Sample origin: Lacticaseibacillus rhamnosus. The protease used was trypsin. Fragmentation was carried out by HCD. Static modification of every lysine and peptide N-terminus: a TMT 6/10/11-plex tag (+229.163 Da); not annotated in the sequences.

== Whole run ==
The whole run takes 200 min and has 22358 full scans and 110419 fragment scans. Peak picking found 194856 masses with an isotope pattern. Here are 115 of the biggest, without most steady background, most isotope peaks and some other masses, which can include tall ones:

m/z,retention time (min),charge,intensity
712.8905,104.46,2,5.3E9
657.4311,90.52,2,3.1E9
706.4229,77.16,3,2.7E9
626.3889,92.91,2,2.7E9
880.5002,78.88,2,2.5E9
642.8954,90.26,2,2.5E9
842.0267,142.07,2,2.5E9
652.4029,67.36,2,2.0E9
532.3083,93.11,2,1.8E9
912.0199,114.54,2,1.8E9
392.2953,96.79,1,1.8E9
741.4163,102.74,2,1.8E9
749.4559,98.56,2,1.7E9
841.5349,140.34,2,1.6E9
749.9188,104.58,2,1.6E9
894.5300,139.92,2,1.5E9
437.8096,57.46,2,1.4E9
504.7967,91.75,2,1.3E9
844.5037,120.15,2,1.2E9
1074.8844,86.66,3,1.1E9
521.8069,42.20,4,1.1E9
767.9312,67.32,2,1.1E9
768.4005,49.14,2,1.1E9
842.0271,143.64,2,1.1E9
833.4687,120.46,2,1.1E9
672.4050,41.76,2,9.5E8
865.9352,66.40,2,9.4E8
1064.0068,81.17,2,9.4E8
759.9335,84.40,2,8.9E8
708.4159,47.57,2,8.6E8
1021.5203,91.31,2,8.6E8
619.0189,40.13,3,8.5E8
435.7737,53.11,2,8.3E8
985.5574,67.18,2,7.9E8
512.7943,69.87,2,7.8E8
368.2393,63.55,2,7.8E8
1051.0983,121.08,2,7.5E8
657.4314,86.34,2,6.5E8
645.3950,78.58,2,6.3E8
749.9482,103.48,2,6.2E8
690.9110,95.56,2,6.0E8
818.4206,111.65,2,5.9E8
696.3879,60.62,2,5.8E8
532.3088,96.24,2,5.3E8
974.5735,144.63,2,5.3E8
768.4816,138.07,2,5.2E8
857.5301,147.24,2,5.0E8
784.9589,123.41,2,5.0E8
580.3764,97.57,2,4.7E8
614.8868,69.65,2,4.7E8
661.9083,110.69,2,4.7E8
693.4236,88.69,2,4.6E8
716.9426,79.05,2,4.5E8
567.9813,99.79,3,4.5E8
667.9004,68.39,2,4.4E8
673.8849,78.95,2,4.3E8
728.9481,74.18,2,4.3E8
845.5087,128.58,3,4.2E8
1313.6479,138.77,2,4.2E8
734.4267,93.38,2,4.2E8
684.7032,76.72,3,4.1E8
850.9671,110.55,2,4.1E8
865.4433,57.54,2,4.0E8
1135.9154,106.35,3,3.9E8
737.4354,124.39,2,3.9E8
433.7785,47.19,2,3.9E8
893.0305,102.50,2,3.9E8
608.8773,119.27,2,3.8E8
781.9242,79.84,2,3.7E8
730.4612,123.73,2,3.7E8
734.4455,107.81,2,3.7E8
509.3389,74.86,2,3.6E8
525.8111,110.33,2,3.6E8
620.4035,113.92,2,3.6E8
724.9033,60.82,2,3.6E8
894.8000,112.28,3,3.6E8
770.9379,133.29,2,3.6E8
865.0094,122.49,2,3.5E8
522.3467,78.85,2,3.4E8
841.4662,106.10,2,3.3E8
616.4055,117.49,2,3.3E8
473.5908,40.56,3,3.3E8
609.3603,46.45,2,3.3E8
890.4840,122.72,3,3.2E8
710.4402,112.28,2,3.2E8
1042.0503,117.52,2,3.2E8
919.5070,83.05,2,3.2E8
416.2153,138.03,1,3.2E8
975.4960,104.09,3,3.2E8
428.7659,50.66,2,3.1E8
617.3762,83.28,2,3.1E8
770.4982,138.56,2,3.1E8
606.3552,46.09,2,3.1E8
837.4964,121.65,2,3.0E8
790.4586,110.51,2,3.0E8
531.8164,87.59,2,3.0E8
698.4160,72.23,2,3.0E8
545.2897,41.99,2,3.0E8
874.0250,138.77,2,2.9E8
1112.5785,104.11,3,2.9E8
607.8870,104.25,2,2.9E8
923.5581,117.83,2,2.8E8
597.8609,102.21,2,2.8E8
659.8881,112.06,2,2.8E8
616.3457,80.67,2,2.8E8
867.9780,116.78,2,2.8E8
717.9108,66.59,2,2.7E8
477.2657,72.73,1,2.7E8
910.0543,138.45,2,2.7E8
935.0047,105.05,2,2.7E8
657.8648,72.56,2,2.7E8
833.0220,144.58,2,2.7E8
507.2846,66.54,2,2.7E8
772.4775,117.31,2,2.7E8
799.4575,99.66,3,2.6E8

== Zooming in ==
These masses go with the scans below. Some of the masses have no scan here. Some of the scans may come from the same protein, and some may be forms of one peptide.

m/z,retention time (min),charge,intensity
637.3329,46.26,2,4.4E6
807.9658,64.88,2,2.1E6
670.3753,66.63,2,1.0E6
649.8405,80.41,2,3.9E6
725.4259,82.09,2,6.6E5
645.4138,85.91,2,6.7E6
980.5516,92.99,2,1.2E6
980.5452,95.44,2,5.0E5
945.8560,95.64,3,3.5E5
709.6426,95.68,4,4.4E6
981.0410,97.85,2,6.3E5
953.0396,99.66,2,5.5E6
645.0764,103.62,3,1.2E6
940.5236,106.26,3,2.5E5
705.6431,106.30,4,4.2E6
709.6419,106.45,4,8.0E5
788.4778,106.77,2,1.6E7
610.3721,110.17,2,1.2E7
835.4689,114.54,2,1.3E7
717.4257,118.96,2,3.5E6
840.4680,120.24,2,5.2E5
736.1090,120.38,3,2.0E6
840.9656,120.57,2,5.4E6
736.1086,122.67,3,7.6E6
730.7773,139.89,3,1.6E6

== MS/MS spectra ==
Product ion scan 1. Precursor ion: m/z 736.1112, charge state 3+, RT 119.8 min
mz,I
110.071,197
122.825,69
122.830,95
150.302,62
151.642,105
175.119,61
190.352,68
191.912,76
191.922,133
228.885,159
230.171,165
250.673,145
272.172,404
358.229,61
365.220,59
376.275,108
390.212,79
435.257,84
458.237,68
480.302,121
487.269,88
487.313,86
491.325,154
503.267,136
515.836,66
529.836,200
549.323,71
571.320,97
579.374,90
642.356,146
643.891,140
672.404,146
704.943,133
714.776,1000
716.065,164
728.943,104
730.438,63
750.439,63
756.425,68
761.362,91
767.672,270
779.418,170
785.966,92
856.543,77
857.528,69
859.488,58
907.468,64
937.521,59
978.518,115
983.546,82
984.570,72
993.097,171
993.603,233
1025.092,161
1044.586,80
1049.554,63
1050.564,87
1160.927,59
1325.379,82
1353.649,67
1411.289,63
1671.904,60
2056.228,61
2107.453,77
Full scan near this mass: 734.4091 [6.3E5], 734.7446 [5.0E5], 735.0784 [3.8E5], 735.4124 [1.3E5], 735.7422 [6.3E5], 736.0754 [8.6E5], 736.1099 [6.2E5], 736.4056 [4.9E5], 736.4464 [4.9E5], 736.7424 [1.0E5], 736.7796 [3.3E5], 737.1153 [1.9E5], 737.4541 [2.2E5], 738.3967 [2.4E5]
Assignment: SADKVVVEGINM[Oxidation]IK
Probability correct: 0.99
Source protein: Large ribosomal subunit protein uL24 (rplX, J7M422)
Identified fragments:
714.776	precursor-CH4SO³⁺
529.836	b6²⁺
230.171	cleaved tag
672.404	b9²⁺
643.891	b8²⁺
503.267	b3
480.302	b5²⁺
376.275	y1
728.943	b10²⁺
785.966	b11²⁺
579.374	b7²⁺
856.543	y6-CH4SO
750.439	y4
730.438	precursor-NH3³⁺
859.488	b12²⁺

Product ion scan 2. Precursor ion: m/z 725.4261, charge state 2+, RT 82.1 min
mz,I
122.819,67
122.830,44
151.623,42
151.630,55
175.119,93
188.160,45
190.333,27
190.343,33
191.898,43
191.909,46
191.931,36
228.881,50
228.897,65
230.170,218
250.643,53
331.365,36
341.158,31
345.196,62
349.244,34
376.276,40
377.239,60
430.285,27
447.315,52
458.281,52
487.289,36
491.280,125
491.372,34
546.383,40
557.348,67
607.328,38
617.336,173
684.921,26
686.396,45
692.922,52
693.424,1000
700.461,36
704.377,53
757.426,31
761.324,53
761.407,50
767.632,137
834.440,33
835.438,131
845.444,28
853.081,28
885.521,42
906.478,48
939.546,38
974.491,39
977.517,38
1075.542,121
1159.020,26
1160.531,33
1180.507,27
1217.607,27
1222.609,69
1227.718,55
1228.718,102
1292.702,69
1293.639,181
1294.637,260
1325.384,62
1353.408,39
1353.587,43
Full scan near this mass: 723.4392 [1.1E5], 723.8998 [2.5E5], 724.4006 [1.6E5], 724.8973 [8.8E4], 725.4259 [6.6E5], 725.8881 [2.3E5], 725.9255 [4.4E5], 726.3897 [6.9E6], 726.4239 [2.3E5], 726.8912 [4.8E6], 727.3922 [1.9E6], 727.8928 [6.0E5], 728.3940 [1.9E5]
Assignment: DLVEAM[Oxidation]VAK
Probability correct: 0.99
Source protein: Endolytic murein transglycosylase (mltG, A0A508Z2D3)
Identified fragments:
693.424	y4
230.170	cleaved tag
557.348	b3
345.196	b1
458.281	b2
447.315	y2
686.396	b4
376.276	y1
546.383	y3
700.461	y5-CH4SO
757.426	b5
430.285	a2
Probably mixed in: FTELDAAQTAR (2+, m/z 726.39): y1 175.119, b3 607.328, y6 617.336, b5 835.438, y8 845.444, b6 906.478, y9 974.491, b7 977.517, y10 1075.542

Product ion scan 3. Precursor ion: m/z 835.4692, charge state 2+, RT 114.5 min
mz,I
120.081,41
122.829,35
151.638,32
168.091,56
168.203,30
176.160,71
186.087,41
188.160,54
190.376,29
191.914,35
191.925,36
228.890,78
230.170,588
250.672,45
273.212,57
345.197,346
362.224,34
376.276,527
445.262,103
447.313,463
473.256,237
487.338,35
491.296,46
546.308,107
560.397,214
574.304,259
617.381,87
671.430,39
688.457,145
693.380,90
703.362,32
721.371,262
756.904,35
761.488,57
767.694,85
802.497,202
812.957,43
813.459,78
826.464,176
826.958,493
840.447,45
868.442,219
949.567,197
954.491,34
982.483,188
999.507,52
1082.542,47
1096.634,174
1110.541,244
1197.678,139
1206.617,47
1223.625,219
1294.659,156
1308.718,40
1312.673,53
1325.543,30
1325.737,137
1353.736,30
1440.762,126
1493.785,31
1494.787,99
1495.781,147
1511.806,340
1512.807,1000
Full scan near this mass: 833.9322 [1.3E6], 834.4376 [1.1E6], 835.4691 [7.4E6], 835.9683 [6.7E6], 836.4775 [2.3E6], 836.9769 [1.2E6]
Assignment: DQTFFNQLAK
Probability correct: 0.99
Source protein: Endolytic murein transglycosylase (mltG, A0A508Z2D3)
Identified fragments:
230.170	cleaved tag
376.276	y1
826.958	precursor-NH3²⁺
447.313	y2
345.197	b1
721.371	b4
574.304	b3
1110.541	b7
473.256	b2
1223.625	b8
868.442	b5
560.397	y3
802.497	y5
949.567	y6
982.483	b6
826.464	precursor-H2O²⁺
1096.634	y7
1294.659	b9
688.457	y4
1197.678	y8
1325.737	y9
546.308	a3
445.262	a2
693.380	a4
1082.542	a7
840.447	a5
120.081	immonium F
1308.718	y9-NH3
671.430	y4-NH3
954.491	a6
703.362	b4-H2O

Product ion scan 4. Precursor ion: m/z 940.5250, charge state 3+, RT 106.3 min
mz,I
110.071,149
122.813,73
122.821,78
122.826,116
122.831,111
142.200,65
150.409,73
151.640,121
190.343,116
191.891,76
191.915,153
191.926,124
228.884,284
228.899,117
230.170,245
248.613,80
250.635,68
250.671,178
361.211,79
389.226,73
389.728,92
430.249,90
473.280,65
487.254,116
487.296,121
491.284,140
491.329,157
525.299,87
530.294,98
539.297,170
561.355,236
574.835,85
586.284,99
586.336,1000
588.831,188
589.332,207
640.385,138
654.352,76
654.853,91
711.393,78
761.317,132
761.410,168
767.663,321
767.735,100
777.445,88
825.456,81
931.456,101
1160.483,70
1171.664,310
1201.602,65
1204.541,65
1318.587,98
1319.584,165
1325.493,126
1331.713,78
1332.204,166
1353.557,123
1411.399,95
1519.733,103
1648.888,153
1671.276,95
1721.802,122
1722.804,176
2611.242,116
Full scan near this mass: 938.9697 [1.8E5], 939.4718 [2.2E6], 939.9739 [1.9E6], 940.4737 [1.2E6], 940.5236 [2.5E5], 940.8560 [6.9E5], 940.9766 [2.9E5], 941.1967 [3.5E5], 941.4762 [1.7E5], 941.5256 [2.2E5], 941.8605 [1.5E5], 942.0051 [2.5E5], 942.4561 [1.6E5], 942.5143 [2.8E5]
Assignment: EAPIHVSNVMLLDPETNKPTR
Probability correct: 0.90
Source protein: Large ribosomal subunit protein uL24 (rplX, J7M422)
Identified fragments:
586.336	y8²⁺
1171.664	y8
230.170	cleaved tag
589.332	b9²⁺ M+1
588.831	b9²⁺
539.297	b8²⁺
1648.888	b13
110.071	immonium H
640.385	b4
530.294	b8-H2O²⁺
654.853	b10²⁺ M+1
430.249	b2
777.445	b5
654.352	b10²⁺
389.226	b5²⁺

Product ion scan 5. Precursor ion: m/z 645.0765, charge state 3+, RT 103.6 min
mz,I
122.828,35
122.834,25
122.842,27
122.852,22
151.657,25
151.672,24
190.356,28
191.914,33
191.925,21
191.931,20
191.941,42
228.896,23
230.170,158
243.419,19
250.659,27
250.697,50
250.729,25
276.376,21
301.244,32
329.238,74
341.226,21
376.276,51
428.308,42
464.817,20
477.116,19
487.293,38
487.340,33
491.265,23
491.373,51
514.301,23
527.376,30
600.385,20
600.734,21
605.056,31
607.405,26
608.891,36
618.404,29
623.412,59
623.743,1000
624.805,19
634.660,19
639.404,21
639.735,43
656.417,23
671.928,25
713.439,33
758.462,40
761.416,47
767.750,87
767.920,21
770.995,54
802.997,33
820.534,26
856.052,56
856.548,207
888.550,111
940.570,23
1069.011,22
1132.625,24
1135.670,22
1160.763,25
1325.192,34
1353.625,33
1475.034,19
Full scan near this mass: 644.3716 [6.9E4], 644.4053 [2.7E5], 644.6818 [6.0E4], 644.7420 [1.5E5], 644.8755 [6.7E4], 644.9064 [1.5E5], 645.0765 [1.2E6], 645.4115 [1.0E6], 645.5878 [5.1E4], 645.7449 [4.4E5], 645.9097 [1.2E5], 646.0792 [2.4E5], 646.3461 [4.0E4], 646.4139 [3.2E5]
Assignment: VVVEGINM[Oxidation]IKK
Probability correct: 0.90
Source protein: Large ribosomal subunit protein uL24 (rplX, J7M422)
Identified fragments:
623.743	precursor-CH4SO³⁺
230.170	cleaved tag
329.238	b1
770.995	y10-CH4SO²⁺
376.276	y1
428.308	b2
802.997	y10²⁺
713.439	b5
301.244	a1
527.376	b3
607.405	y7-CH4SO²⁺
656.417	b4
940.570	b7
639.404	y7²⁺

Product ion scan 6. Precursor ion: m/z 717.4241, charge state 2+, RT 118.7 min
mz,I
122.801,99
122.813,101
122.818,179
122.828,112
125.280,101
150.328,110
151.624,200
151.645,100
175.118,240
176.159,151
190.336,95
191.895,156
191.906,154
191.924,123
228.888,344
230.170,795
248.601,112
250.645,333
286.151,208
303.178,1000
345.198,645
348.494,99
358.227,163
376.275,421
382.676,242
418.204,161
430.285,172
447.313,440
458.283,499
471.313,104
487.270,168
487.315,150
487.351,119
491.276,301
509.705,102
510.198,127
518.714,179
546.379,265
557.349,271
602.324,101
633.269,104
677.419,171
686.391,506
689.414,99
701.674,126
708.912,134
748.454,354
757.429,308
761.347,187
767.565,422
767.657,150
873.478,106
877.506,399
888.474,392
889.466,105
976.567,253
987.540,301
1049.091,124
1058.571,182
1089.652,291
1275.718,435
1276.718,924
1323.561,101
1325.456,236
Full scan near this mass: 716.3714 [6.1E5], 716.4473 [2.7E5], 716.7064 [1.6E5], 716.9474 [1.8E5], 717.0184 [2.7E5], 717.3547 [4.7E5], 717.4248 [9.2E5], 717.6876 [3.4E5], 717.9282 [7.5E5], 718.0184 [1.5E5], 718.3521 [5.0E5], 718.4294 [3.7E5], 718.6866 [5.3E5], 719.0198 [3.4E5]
Relative to scan 2, the neutral mass is about 16.00 Da lighter. The peaks in common include scan 2's b1, b2, b3, b4, b5, y1, y2 and y3. Moved by the same mass: scan 2's y4 to 677.419.
Assignment: DLVEAMVAK
Probability correct: 0.99
Source protein: Endolytic murein transglycosylase (mltG, A0A508Z2D3)
Identified fragments:
230.170	cleaved tag
345.198	b1
686.391	b4
458.283	b2
447.313	y2
376.275	y1
877.506	y6
888.474	b6
748.454	y5
757.429	b5
987.540	b7
1089.652	y8
557.349	b3
546.379	y3
976.567	y7
1058.571	b8
430.285	a2
677.419	y4
708.912	precursor-NH3²⁺

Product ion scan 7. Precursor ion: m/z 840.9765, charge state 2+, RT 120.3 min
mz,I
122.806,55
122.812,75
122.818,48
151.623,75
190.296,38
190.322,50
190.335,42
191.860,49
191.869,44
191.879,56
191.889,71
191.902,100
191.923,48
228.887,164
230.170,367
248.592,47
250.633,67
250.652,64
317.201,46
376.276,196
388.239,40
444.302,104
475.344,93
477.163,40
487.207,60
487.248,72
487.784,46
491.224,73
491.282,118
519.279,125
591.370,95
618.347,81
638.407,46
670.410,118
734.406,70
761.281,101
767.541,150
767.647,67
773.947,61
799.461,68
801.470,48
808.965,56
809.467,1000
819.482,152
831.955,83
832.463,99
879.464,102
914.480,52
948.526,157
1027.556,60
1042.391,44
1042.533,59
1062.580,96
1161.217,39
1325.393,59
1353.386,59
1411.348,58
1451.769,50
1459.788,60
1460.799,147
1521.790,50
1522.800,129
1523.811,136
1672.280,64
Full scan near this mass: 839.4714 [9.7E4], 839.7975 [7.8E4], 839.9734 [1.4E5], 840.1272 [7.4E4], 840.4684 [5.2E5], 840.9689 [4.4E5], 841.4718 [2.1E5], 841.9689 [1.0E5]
Assignment: SAMVFNYYVK isolated at M+1
Probability correct: 0.90
Source protein: Endolytic murein transglycosylase (mltG, A0A508Z2D3)
Identified fragments:
230.170	cleaved tag
376.276	y1
519.279	b3
491.282	a3
879.464	b6
832.463	precursor-NH3²⁺ M+1
1062.580	y6
475.344	y2
831.955	precursor-NH3²⁺
618.347	b4
801.470	y4
317.201	b1
638.407	y3
388.239	b2

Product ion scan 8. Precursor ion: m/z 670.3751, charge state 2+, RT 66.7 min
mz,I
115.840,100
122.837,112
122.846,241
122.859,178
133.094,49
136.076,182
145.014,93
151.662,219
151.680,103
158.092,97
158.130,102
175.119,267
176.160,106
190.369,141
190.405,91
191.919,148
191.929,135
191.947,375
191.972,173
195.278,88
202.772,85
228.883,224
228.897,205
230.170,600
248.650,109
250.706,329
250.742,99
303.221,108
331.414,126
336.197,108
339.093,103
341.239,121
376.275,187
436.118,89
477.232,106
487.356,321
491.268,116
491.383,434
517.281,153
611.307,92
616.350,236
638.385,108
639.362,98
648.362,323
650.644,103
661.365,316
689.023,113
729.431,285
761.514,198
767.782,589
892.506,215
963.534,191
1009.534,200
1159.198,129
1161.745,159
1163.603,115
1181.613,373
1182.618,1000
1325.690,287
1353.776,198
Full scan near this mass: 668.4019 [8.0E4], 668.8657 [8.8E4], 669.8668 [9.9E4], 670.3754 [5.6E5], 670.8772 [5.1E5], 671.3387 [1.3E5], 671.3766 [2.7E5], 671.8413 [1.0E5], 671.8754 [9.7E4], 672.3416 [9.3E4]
Assignment: TGEVLYATTR
Probability correct: 0.99
Source protein: Endolytic murein transglycosylase (mltG, A0A508Z2D3)
Identified fragments:
230.170	cleaved tag
661.365	precursor-H2O²⁺
729.431	b5
175.119	y1
616.350	b4
892.506	b6
1009.534	y9
963.534	b7
136.076	immonium Y
517.281	b3
303.221	a1
158.092	y1-NH3
611.307	y5

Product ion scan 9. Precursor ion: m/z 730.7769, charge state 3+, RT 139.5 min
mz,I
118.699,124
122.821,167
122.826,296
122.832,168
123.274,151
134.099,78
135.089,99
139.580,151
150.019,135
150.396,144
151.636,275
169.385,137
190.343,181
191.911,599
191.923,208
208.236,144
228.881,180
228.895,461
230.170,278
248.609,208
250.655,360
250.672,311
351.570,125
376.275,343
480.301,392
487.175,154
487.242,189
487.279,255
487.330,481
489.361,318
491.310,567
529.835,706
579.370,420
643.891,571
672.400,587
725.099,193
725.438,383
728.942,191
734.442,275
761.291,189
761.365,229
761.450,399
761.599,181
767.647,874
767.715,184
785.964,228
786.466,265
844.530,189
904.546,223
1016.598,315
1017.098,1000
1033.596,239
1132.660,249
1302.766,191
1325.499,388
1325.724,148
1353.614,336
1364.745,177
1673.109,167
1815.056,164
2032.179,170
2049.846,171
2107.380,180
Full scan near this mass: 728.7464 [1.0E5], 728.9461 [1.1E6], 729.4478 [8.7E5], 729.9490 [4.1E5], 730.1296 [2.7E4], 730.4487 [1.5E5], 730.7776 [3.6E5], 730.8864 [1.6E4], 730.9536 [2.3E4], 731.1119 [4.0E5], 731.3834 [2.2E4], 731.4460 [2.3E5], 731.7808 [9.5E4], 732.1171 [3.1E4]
Relative to scan 1, the neutral mass is about 16.00 Da lighter. Recurring here: that scan's b5²⁺, b6²⁺, b7²⁺, b8²⁺, b9²⁺, b10²⁺, b11²⁺ and y1. Moved by the same mass: scan 1's y4 to 734.442.
Assignment: SADKVVVEGINMIK
Probability correct: 0.99
Source protein: Large ribosomal subunit protein uL24 (rplX, J7M422)
Identified fragments:
529.835	b6²⁺
672.400	b9²⁺
643.891	b8²⁺
579.370	b7²⁺
480.301	b5²⁺
725.438	precursor-NH3³⁺ M+1
376.275	y1
489.361	y2
230.170	cleaved tag
734.442	y4
786.466	b11²⁺ M+1
1132.660	y8
1033.596	y7
785.964	b11²⁺
904.546	y6
725.099	precursor-NH3³⁺
728.942	b10²⁺
844.530	y11²⁺
1815.056	b13

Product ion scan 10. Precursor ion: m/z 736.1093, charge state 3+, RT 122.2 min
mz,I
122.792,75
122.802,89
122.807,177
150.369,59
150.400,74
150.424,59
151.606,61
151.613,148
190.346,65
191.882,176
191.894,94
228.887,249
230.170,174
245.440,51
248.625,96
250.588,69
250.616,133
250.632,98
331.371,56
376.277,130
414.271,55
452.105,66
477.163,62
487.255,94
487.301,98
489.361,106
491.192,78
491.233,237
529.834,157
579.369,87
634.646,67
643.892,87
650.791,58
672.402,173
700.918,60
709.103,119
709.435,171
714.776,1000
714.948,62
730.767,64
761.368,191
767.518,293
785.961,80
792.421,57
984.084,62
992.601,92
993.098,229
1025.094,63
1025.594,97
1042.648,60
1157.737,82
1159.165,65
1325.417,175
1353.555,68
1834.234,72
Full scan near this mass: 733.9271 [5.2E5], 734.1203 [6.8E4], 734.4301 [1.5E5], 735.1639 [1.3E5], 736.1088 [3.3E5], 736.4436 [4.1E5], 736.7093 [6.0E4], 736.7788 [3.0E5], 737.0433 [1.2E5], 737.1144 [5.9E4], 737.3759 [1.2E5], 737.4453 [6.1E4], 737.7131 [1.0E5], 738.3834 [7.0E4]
Same precursor as scan 1, but 2 min later. Recurring here: scan 1's b6²⁺, b7²⁺, b8²⁺, b9²⁺, b11²⁺ and y1.
Assignment: SADKVVVEGINM[Oxidation]IK
Probability correct: 0.90
Source protein: Large ribosomal subunit protein uL24 (rplX, J7M422)
Identified fragments:
714.776	precursor-CH4SO³⁺
230.170	cleaved tag
672.402	b9²⁺
529.834	b6²⁺
376.277	y1
489.361	y2
579.369	b7²⁺
643.892	b8²⁺
1157.737	b7
785.961	b11²⁺

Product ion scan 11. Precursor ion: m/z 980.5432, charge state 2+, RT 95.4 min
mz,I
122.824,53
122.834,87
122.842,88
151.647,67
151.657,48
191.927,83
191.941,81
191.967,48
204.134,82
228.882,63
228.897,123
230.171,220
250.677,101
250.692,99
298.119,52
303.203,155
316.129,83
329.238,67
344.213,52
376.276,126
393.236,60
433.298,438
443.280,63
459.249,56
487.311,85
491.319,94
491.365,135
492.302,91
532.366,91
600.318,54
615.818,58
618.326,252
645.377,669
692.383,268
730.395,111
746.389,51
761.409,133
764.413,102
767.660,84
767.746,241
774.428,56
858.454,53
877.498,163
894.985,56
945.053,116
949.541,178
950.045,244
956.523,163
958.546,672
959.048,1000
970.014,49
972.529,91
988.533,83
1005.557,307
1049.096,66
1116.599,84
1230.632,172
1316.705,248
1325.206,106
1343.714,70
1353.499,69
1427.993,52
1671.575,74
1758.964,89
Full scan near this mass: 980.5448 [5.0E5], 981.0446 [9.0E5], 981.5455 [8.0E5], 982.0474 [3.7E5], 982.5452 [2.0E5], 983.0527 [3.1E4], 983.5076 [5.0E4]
Assignment: YVNSALQPVDPNGK
Probability correct: 0.90
Source protein: Endolytic murein transglycosylase (mltG, A0A508Z2D3)
Identified fragments:
433.298	y2
1005.557	b7
1316.705	b10
230.171	cleaved tag
877.498	b6
376.276	y1
764.413	b5
492.302	b2
988.533	b7-NH3
393.236	b1

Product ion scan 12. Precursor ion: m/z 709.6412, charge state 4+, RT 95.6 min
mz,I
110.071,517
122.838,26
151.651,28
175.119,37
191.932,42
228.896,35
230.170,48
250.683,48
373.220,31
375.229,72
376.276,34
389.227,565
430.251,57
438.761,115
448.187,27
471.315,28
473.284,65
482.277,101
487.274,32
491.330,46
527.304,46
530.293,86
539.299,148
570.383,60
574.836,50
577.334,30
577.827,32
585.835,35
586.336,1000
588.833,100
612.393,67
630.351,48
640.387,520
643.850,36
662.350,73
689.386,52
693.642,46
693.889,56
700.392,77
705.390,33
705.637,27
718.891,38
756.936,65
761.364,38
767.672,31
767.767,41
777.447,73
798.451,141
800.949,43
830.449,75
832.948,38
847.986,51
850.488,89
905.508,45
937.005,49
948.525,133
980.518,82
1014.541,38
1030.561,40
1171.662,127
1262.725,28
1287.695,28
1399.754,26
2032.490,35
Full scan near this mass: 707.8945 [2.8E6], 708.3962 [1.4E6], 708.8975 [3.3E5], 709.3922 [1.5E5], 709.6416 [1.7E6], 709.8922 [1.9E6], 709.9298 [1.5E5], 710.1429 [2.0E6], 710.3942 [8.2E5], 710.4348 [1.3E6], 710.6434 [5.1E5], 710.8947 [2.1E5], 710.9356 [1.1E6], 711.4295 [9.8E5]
Relative to scan 4, this peptide measures about 15.98 Da heavier. Recurring here: scan 4's b2, b4, b5, b5²⁺, b8²⁺, b9²⁺, y8 and y8²⁺. Moved by the same mass, divided by the ion's charge: that scan's b10²⁺ to 662.350.
Assignment: EAPIHVSNVM[Oxidation]LLDPETNKPTR
Probability correct: 0.99
Source protein: Large ribosomal subunit protein uL24 (rplX, J7M422)
Identified fragments:
586.336	y8²⁺
389.227	b5²⁺
640.387	b4
110.071	immonium H
539.299	b8²⁺
798.451	y12-CH4SO²⁺
948.525	y15-CH4SO²⁺
1171.662	y8
438.761	b6²⁺
482.277	b7²⁺
588.833	b9²⁺
530.293	b8-H2O²⁺
980.518	y15²⁺
700.392	y10²⁺
830.449	y12²⁺
662.350	b10²⁺
777.447	b5
612.393	a4
473.284	y6²⁺
756.936	y11²⁺
430.251	b2
693.889	precursor-CH4SO⁴⁺ M+1
937.005	y14²⁺
230.170	cleaved tag
527.304	b3
693.642	precursor-CH4SO⁴⁺
832.948	b13²⁺
718.891	b11²⁺
175.119	y1
643.850	y9²⁺
705.390	precursor-NH3⁴⁺
577.827	y8-NH3²⁺
373.220	y3
577.334	y8-H2O²⁺
448.187	internal-SNVM[Oxidation]
705.637	precursor-NH3⁴⁺ M+1

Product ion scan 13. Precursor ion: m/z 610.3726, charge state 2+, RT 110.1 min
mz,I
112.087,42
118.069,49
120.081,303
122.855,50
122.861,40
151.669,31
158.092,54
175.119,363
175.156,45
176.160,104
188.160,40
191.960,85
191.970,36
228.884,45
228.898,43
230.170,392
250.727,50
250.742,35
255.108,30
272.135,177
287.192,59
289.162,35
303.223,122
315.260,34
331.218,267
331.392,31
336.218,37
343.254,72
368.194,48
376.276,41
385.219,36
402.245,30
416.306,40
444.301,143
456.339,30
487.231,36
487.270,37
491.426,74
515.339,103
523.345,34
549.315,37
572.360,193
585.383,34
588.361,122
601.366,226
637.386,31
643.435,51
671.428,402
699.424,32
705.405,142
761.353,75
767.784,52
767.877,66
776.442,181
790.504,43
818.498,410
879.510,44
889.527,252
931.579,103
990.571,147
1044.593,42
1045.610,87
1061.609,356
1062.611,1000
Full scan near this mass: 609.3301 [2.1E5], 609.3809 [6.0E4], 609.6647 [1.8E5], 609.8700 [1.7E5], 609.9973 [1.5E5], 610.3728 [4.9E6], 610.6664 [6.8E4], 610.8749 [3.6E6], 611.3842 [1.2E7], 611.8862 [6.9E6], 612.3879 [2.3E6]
Assignment: TIAGVFLNR
Probability correct: 0.99
Source protein: Endolytic murein transglycosylase (mltG, A0A508Z2D3)
Identified fragments:
818.498	b6
671.428	b5
230.170	cleaved tag
175.119	y1
120.081	immonium F
331.218	b1
889.527	y8
601.366	precursor-H2O²⁺
572.360	b4
776.442	y7
272.135	y2-NH3
444.301	b2
705.405	y6
303.223	a1
931.579	b7
515.339	b3
158.092	y1-NH3
643.435	a5
790.504	a6
112.087	immonium R-NH3
416.306	a2
549.315	y4
385.219	y3-NH3
289.162	y2
402.245	y3

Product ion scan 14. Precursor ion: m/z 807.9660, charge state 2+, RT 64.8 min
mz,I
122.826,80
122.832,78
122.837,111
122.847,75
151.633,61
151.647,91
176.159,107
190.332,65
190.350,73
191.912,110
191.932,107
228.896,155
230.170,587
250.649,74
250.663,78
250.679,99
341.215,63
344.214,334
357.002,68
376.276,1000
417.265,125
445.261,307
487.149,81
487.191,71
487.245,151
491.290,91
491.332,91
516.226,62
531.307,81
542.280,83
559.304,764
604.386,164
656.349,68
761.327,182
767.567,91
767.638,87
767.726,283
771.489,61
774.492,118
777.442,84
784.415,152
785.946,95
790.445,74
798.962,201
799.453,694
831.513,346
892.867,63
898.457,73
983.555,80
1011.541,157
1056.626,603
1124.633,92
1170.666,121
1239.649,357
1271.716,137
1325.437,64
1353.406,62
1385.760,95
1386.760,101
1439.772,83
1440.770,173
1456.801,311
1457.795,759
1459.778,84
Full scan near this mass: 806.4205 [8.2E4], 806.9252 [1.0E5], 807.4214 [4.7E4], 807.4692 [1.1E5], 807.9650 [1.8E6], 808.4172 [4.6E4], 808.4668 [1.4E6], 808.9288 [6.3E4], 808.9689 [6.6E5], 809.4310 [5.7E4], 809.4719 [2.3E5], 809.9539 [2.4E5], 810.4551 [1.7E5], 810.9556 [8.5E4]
Assignment: NTNPQGGIIDK
Probability correct: 0.99
Source protein: Large ribosomal subunit protein uL24 (rplX, J7M422)
Identified fragments:
376.276	y1
559.304	b3
799.453	precursor-NH3²⁺
1056.626	y8
230.170	cleaved tag
1239.649	b10
831.513	y6
344.214	b1
445.261	b2
798.962	precursor-H2O²⁺
604.386	y3
1011.541	b8
784.415	b5
1271.716	y10
417.265	a2
1170.666	y9
774.492	y5
1124.633	b9
542.280	b3-NH3
531.307	a3
898.457	b7
341.215	internal-GGII

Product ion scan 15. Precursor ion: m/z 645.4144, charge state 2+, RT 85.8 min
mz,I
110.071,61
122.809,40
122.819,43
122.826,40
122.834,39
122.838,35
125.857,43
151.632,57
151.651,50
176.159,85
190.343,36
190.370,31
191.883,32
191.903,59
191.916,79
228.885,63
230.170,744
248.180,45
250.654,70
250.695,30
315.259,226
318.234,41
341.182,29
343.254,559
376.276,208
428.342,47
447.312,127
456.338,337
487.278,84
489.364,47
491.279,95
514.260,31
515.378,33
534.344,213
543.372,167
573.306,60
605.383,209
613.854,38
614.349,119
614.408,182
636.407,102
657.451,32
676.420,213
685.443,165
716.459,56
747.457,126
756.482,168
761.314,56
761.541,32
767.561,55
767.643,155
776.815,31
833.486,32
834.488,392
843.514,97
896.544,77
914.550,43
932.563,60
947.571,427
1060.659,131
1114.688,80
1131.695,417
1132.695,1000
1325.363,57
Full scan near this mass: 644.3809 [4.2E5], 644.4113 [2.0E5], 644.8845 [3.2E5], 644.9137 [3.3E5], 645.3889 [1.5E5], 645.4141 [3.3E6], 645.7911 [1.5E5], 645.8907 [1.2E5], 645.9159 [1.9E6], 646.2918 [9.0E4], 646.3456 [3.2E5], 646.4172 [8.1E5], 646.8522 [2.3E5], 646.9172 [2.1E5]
Assignment: LLSAAASAK
Probability correct: 0.99
Source protein: Endolytic murein transglycosylase (mltG, A0A508Z2D3)
Identified fragments:
230.170	cleaved tag
343.254	b1
947.571	y8
834.488	y7
456.338	b2
315.259	a1
676.420	y5
534.344	y3
605.383	y4
376.276	y1
614.408	b4
756.482	b6
543.372	b3
685.443	b5
447.312	y2
747.457	y6
636.407	precursor-H2O²⁺
843.514	b7
896.544	b8-H2O
428.342	a2
914.550	b8
515.378	a3
657.451	a5

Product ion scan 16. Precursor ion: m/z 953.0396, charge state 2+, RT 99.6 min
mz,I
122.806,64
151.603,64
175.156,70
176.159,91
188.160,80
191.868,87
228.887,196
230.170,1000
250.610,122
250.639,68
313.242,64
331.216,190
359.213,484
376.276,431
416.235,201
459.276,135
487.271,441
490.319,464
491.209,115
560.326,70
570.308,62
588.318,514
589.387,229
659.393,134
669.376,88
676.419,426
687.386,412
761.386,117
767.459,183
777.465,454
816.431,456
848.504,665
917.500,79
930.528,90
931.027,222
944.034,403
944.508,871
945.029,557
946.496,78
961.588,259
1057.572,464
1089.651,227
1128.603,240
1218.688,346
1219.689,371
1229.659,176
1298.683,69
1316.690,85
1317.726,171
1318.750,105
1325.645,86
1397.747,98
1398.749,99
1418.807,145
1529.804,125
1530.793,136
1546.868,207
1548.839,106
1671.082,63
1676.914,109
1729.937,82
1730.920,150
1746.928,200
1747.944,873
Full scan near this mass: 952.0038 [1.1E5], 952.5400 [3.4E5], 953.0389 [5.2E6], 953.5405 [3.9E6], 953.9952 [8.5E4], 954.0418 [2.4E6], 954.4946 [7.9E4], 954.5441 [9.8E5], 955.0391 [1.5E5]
Assignment: EGATVEQIATSVNK
Probability correct: 0.99
Source protein: Endolytic murein transglycosylase (mltG, A0A508Z2D3)
Identified fragments:
230.170	cleaved tag
848.504	y6
588.318	b4
359.213	b1
490.319	y2
1057.572	b8
816.431	b6
777.465	y5
487.271	b3
376.276	y1
676.419	y4
687.386	b5
944.034	precursor-H2O²⁺
1219.689	y9 M+1
1218.688	y9
961.588	y7
1128.603	b9
589.387	y3
1089.651	y8
1546.868	y13
416.235	b2
331.216	a1
1229.659	b10
1418.807	y11
459.276	a3
659.393	a5
1529.804	b13
1398.749	b12-H2O M+1
1397.747	b12-H2O
669.376	b5-H2O
1316.690	b11
560.326	a4
1298.683	b11-H2O
570.308	b4-H2O

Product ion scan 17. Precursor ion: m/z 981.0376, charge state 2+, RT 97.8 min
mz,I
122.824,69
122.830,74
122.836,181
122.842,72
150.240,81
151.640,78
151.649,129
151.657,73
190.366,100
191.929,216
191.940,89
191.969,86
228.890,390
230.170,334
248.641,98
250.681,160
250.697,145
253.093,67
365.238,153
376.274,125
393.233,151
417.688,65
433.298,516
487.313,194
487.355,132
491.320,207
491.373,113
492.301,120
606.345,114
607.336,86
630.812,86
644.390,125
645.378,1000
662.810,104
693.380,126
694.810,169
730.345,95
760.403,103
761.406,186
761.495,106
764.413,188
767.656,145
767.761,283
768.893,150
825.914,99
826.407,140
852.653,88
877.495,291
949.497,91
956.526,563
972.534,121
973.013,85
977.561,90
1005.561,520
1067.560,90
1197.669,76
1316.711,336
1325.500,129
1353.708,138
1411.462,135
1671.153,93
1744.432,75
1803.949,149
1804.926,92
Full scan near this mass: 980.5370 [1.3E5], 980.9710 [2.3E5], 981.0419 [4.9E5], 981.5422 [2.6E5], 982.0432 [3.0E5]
Against scan 11, the neutral mass is about 0.99 Da heavier. Shared peaks include that scan's b1, b2, b5, b6, b7, b10, y1 and y2.
Assignment: YVNSALQPVDPN[Deamidated]GK
Probability correct: 0.99
Source protein: Endolytic murein transglycosylase (mltG, A0A508Z2D3)
Identified fragments:
645.378	y4
956.526	y7
1005.561	b7
433.298	y2
1316.711	b10
230.170	cleaved tag
877.495	b6
764.413	b5
365.238	a1
393.233	b1
693.380	b4
376.274	y1
972.534	precursor-NH3²⁺
492.301	b2
606.345	b3
760.403	y5
977.561	a7
1067.560	y8-NH3
1197.669	y9

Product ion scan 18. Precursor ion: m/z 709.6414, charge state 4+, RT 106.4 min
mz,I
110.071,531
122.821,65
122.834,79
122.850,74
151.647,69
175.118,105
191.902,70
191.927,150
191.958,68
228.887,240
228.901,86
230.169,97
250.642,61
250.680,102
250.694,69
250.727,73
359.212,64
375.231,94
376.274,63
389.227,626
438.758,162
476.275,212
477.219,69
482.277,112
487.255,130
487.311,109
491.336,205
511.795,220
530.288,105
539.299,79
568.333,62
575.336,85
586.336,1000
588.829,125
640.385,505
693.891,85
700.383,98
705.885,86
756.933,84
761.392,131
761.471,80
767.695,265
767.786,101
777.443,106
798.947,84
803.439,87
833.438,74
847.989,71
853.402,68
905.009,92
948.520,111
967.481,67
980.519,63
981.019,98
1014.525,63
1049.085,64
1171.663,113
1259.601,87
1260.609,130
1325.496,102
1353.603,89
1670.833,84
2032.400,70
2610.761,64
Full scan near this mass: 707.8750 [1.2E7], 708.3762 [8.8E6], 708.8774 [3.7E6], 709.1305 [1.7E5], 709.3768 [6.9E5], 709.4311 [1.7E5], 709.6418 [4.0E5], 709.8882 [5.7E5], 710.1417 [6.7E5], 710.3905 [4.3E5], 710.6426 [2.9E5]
The same precursor as scan 12, but 11 min later. Shared peaks include scan 12's b8²⁺, b9²⁺, y1, y8, y8²⁺, y10²⁺, y11²⁺ and y15²⁺.
Assignment: EAPIHVSNVM[Oxidation]LLDPETNKPTR
Probability correct: 0.99
Source protein: Large ribosomal subunit protein uL24 (rplX, J7M422)
Identified fragments:
586.336	y8²⁺
389.227	b5²⁺
110.071	immonium H
640.385	b4
438.758	b6²⁺
588.829	b9²⁺
1171.663	y8
482.277	b7²⁺
948.520	y15-CH4SO²⁺
777.443	b5
175.118	y1
530.288	b8-H2O²⁺
981.019	y15²⁺ M+1
700.383	y10²⁺
230.169	cleaved tag
756.933	y11²⁺
539.299	b8²⁺
359.212	b1
980.519	y15²⁺

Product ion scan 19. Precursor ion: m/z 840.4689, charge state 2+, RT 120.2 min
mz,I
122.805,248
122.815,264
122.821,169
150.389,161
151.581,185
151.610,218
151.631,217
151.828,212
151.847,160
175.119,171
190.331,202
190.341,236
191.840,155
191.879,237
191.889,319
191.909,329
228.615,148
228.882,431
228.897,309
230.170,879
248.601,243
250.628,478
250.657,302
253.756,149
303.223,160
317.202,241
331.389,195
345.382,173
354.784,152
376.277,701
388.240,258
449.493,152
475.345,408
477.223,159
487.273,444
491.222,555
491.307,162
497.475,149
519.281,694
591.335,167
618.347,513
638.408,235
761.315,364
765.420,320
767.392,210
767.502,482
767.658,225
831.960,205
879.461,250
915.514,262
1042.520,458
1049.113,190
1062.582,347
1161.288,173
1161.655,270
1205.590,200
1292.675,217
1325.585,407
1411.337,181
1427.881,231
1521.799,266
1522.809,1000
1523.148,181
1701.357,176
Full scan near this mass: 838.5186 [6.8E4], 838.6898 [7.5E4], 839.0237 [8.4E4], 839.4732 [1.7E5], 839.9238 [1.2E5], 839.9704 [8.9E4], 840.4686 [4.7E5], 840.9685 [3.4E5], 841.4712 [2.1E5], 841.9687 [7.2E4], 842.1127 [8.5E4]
Assignment: SAMVFNYYVK
Probability correct: 0.99
Source protein: Endolytic murein transglycosylase (mltG, A0A508Z2D3)
Identified fragments:
230.170	cleaved tag
376.277	y1
519.281	b3
618.347	b4
1042.520	b7
475.345	y2
1062.582	y6
765.420	b5
1161.655	y7
915.514	y5
388.240	b2
879.461	b6
317.202	b1
638.408	y3
831.960	precursor-NH3²⁺
1205.590	b8

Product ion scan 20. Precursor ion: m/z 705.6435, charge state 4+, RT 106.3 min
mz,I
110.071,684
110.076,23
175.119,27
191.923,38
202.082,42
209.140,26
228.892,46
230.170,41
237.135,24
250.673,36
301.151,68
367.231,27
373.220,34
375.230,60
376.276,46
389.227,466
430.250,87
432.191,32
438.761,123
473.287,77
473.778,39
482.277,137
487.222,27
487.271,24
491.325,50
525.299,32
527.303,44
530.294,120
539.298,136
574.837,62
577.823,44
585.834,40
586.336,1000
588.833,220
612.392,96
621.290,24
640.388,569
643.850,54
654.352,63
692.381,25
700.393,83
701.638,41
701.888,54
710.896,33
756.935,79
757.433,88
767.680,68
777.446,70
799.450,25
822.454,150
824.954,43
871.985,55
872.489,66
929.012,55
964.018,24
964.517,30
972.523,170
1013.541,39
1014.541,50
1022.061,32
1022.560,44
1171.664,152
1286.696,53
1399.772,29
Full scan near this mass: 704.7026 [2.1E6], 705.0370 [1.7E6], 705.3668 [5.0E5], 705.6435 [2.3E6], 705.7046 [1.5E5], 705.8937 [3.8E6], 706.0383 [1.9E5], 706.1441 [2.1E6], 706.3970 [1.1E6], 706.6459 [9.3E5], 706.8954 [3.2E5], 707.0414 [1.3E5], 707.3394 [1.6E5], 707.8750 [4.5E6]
The same neutral mass as scan 4, in a different charge state and at about the same time. Recurring here: that scan's b4, b5, b5²⁺, b8²⁺, b9²⁺, b10²⁺, y8 and y8²⁺.
Assignment: EAPIHVSNVMLLDPETNKPTR
Probability correct: 0.99
Source protein: Large ribosomal subunit protein uL24 (rplX, J7M422)
Identified fragments:
586.336	y8²⁺
110.071	immonium H
640.388	b4
389.227	b5²⁺
588.833	b9²⁺
972.523	y15²⁺
1171.664	y8
822.454	y12²⁺
482.277	b7²⁺
539.298	b8²⁺
438.761	b6²⁺
530.294	b8-H2O²⁺
612.392	a4
757.433	y11²⁺ M+1
430.250	b2
700.393	y10²⁺
756.935	y11²⁺
473.287	y6²⁺
777.446	b5
301.151	internal-VSN
872.489	y13²⁺ M+1
654.352	b10²⁺
871.985	y13²⁺
929.012	y14²⁺
643.850	y9²⁺
701.888	b11-H2O²⁺
1286.696	y9
1022.560	y16²⁺ M+1
577.823	y8-NH3²⁺
527.303	b3
824.954	b13²⁺
202.082	internal-SN
230.170	cleaved tag
1013.541	y16-NH3²⁺
373.220	y3
710.896	b11²⁺
432.191	internal-SNVM
1022.061	y16²⁺
964.517	y15-NH3²⁺ M+1
1399.772	y10
175.119	y1
209.140	internal-HV-CO
799.450	internal-PETNK
237.135	internal-HV
964.018	y15-NH3²⁺

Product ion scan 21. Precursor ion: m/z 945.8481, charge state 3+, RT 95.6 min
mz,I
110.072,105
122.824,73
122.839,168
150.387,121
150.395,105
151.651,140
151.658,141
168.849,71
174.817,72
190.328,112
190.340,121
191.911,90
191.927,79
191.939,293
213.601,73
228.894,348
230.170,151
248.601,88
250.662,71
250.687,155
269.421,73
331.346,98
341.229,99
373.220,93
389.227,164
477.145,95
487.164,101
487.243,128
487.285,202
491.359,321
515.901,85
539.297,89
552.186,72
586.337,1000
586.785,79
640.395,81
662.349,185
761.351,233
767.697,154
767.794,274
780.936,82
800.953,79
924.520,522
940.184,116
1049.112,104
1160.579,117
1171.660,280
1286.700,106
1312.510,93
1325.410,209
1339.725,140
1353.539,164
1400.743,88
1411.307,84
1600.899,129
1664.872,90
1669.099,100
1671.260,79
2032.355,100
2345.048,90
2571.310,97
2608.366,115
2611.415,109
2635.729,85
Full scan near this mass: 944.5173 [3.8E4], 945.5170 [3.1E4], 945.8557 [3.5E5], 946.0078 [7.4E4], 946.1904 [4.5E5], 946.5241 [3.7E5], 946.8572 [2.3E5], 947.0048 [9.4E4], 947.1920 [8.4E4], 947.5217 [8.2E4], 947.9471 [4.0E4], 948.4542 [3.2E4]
Same neutral mass as scan 12, at another charge and at about the same time. Recurring here: scan 12's b4, b5²⁺, b8²⁺, b10²⁺, y3, y8 and y8²⁺.
Assignment: EAPIHVSNVM[Oxidation]LLDPETNKPTR
Probability correct: 0.90
Source protein: Large ribosomal subunit protein uL24 (rplX, J7M422)
Identified fragments:
586.337	y8²⁺
924.520	precursor-CH4SO³⁺
1171.660	y8
662.349	b10²⁺
389.227	b5²⁺
230.170	cleaved tag
1600.899	b13-CH4SO
940.184	precursor-NH3³⁺
1286.700	y9
110.072	immonium H
373.220	y3
1664.872	b13
539.297	b8²⁺
640.395	b4

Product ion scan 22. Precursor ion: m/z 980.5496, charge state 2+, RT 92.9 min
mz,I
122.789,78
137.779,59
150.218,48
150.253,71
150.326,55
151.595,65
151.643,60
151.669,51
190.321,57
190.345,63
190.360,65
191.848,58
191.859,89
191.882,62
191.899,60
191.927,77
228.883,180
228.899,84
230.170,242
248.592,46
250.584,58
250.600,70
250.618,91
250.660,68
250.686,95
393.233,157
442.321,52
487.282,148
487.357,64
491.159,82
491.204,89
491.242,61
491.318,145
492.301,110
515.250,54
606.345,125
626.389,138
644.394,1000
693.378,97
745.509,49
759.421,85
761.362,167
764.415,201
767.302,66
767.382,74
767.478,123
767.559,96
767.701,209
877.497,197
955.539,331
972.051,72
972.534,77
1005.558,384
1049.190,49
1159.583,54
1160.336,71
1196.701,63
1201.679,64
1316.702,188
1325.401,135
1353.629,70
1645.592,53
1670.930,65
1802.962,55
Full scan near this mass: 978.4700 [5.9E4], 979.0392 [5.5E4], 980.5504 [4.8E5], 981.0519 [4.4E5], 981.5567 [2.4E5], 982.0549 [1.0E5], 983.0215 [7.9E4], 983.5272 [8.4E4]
The same precursor as scan 11, but 2 min earlier. The peaks in common include scan 11's b1, b2, b5, b6, b7 and b10.
Assignment: YVNSALQPVDPNGK
Probability correct: 0.99
Source protein: Endolytic murein transglycosylase (mltG, A0A508Z2D3)
Identified fragments:
644.394	y4
1005.558	b7
955.539	y7
230.170	cleaved tag
764.415	b5
877.497	b6
1316.702	b10
393.233	b1
606.345	b3
492.301	b2
693.378	b4
759.421	y5
1201.679	b9

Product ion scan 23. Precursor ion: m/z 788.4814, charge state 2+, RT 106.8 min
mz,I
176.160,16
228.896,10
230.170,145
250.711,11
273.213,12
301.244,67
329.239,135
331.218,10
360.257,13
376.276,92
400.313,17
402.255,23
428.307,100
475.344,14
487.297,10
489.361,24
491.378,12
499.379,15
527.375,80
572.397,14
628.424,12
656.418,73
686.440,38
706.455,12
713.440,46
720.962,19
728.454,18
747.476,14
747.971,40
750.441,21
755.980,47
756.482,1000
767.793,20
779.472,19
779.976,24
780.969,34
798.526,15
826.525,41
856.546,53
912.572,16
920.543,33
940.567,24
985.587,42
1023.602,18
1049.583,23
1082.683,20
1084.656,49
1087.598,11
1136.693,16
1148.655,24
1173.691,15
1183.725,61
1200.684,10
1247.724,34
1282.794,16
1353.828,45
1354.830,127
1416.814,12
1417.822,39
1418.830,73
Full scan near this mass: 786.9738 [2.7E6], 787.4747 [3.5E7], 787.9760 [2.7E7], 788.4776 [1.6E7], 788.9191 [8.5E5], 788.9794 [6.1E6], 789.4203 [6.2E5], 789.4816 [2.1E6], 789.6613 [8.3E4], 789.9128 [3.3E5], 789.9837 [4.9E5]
Against scan 5, this peptide measures about 357.26 Da lighter. The peaks in common include that scan's b1, b2, b3, b4, b5, b7 and y1.
Assignment: VVVEGINM[Oxidation]IK
Probability correct: 0.99
Source protein: Large ribosomal subunit protein uL24 (rplX, J7M422)
Identified fragments:
756.482	precursor-CH4SO²⁺
230.170	cleaved tag
329.239	b1
428.307	b2
376.276	y1
527.375	b3
656.418	b4
301.244	a1
1183.725	y9-CH4SO
856.546	y6-CH4SO
1084.656	y8-CH4SO
713.440	b5
985.587	y7-CH4SO
826.525	b6
686.440	y4-CH4SO
1247.724	y9
920.543	y6
1148.655	y8
489.361	y2
940.567	b7
779.976	precursor-H2O²⁺ M+1
1049.583	y7
750.441	y4
779.472	precursor-H2O²⁺
1023.602	b8-CH4SO
400.313	a2
912.572	a7
1136.693	b9-CH4SO
499.379	a3
798.526	a6
572.397	y3-CH4SO
628.424	a4
1087.598	b8
1200.684	b9

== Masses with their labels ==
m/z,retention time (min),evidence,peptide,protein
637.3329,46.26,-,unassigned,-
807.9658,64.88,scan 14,NTNPQGGIIDK,rplX
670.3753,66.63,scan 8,TGEVLYATTR,mltG
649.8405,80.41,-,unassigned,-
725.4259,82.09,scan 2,DLVEAM[Oxidation]VAK,mltG
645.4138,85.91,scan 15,LLSAAASAK,mltG
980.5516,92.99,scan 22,YVNSALQPVDPNGK,mltG
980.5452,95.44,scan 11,YVNSALQPVDPNGK,mltG
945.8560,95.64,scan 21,EAPIHVSNVM[Oxidation]LLDPETNKPTR,rplX
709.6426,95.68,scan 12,EAPIHVSNVM[Oxidation]LLDPETNKPTR,rplX
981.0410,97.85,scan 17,YVNSALQPVDPN[Deamidated]GK,mltG
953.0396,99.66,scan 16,EGATVEQIATSVNK,mltG
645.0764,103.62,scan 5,VVVEGINM[Oxidation]IKK,rplX
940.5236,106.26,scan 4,EAPIHVSNVMLLDPETNKPTR,rplX
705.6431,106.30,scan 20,EAPIHVSNVMLLDPETNKPTR,rplX
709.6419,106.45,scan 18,EAPIHVSNVM[Oxidation]LLDPETNKPTR,rplX
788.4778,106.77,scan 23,VVVEGINM[Oxidation]IK,rplX
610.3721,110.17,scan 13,TIAGVFLNR,mltG
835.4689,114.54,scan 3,DQTFFNQLAK,mltG
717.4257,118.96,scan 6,DLVEAMVAK,mltG
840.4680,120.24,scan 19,SAMVFNYYVK,mltG
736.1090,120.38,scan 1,SADKVVVEGINM[Oxidation]IK,rplX
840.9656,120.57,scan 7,SAMVFNYYVK isolated at M+1,mltG
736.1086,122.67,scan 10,SADKVVVEGINM[Oxidation]IK,rplX
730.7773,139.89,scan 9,SADKVVVEGINMIK,rplX

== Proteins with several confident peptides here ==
- Scans 1, 4, 5, 9, 10, 12, 14, 18, 20, 21 and 23: 5 peptides of Large ribosomal subunit protein uL24 (rplX, J7M422). These scans cover residues 29-43 and 49-80 of its 103 residues.
- Scans 2, 3, 6, 7, 8, 11, 13, 15, 16, 17, 19 and 22: 8 peptides of Endolytic murein transglycosylase (mltG, A0A508Z2D3). These scans cover residues 47-60, 88-97, 141-154, 173-182, 187-195, 220-228, 269-277 and 355-364 of its 383 residues.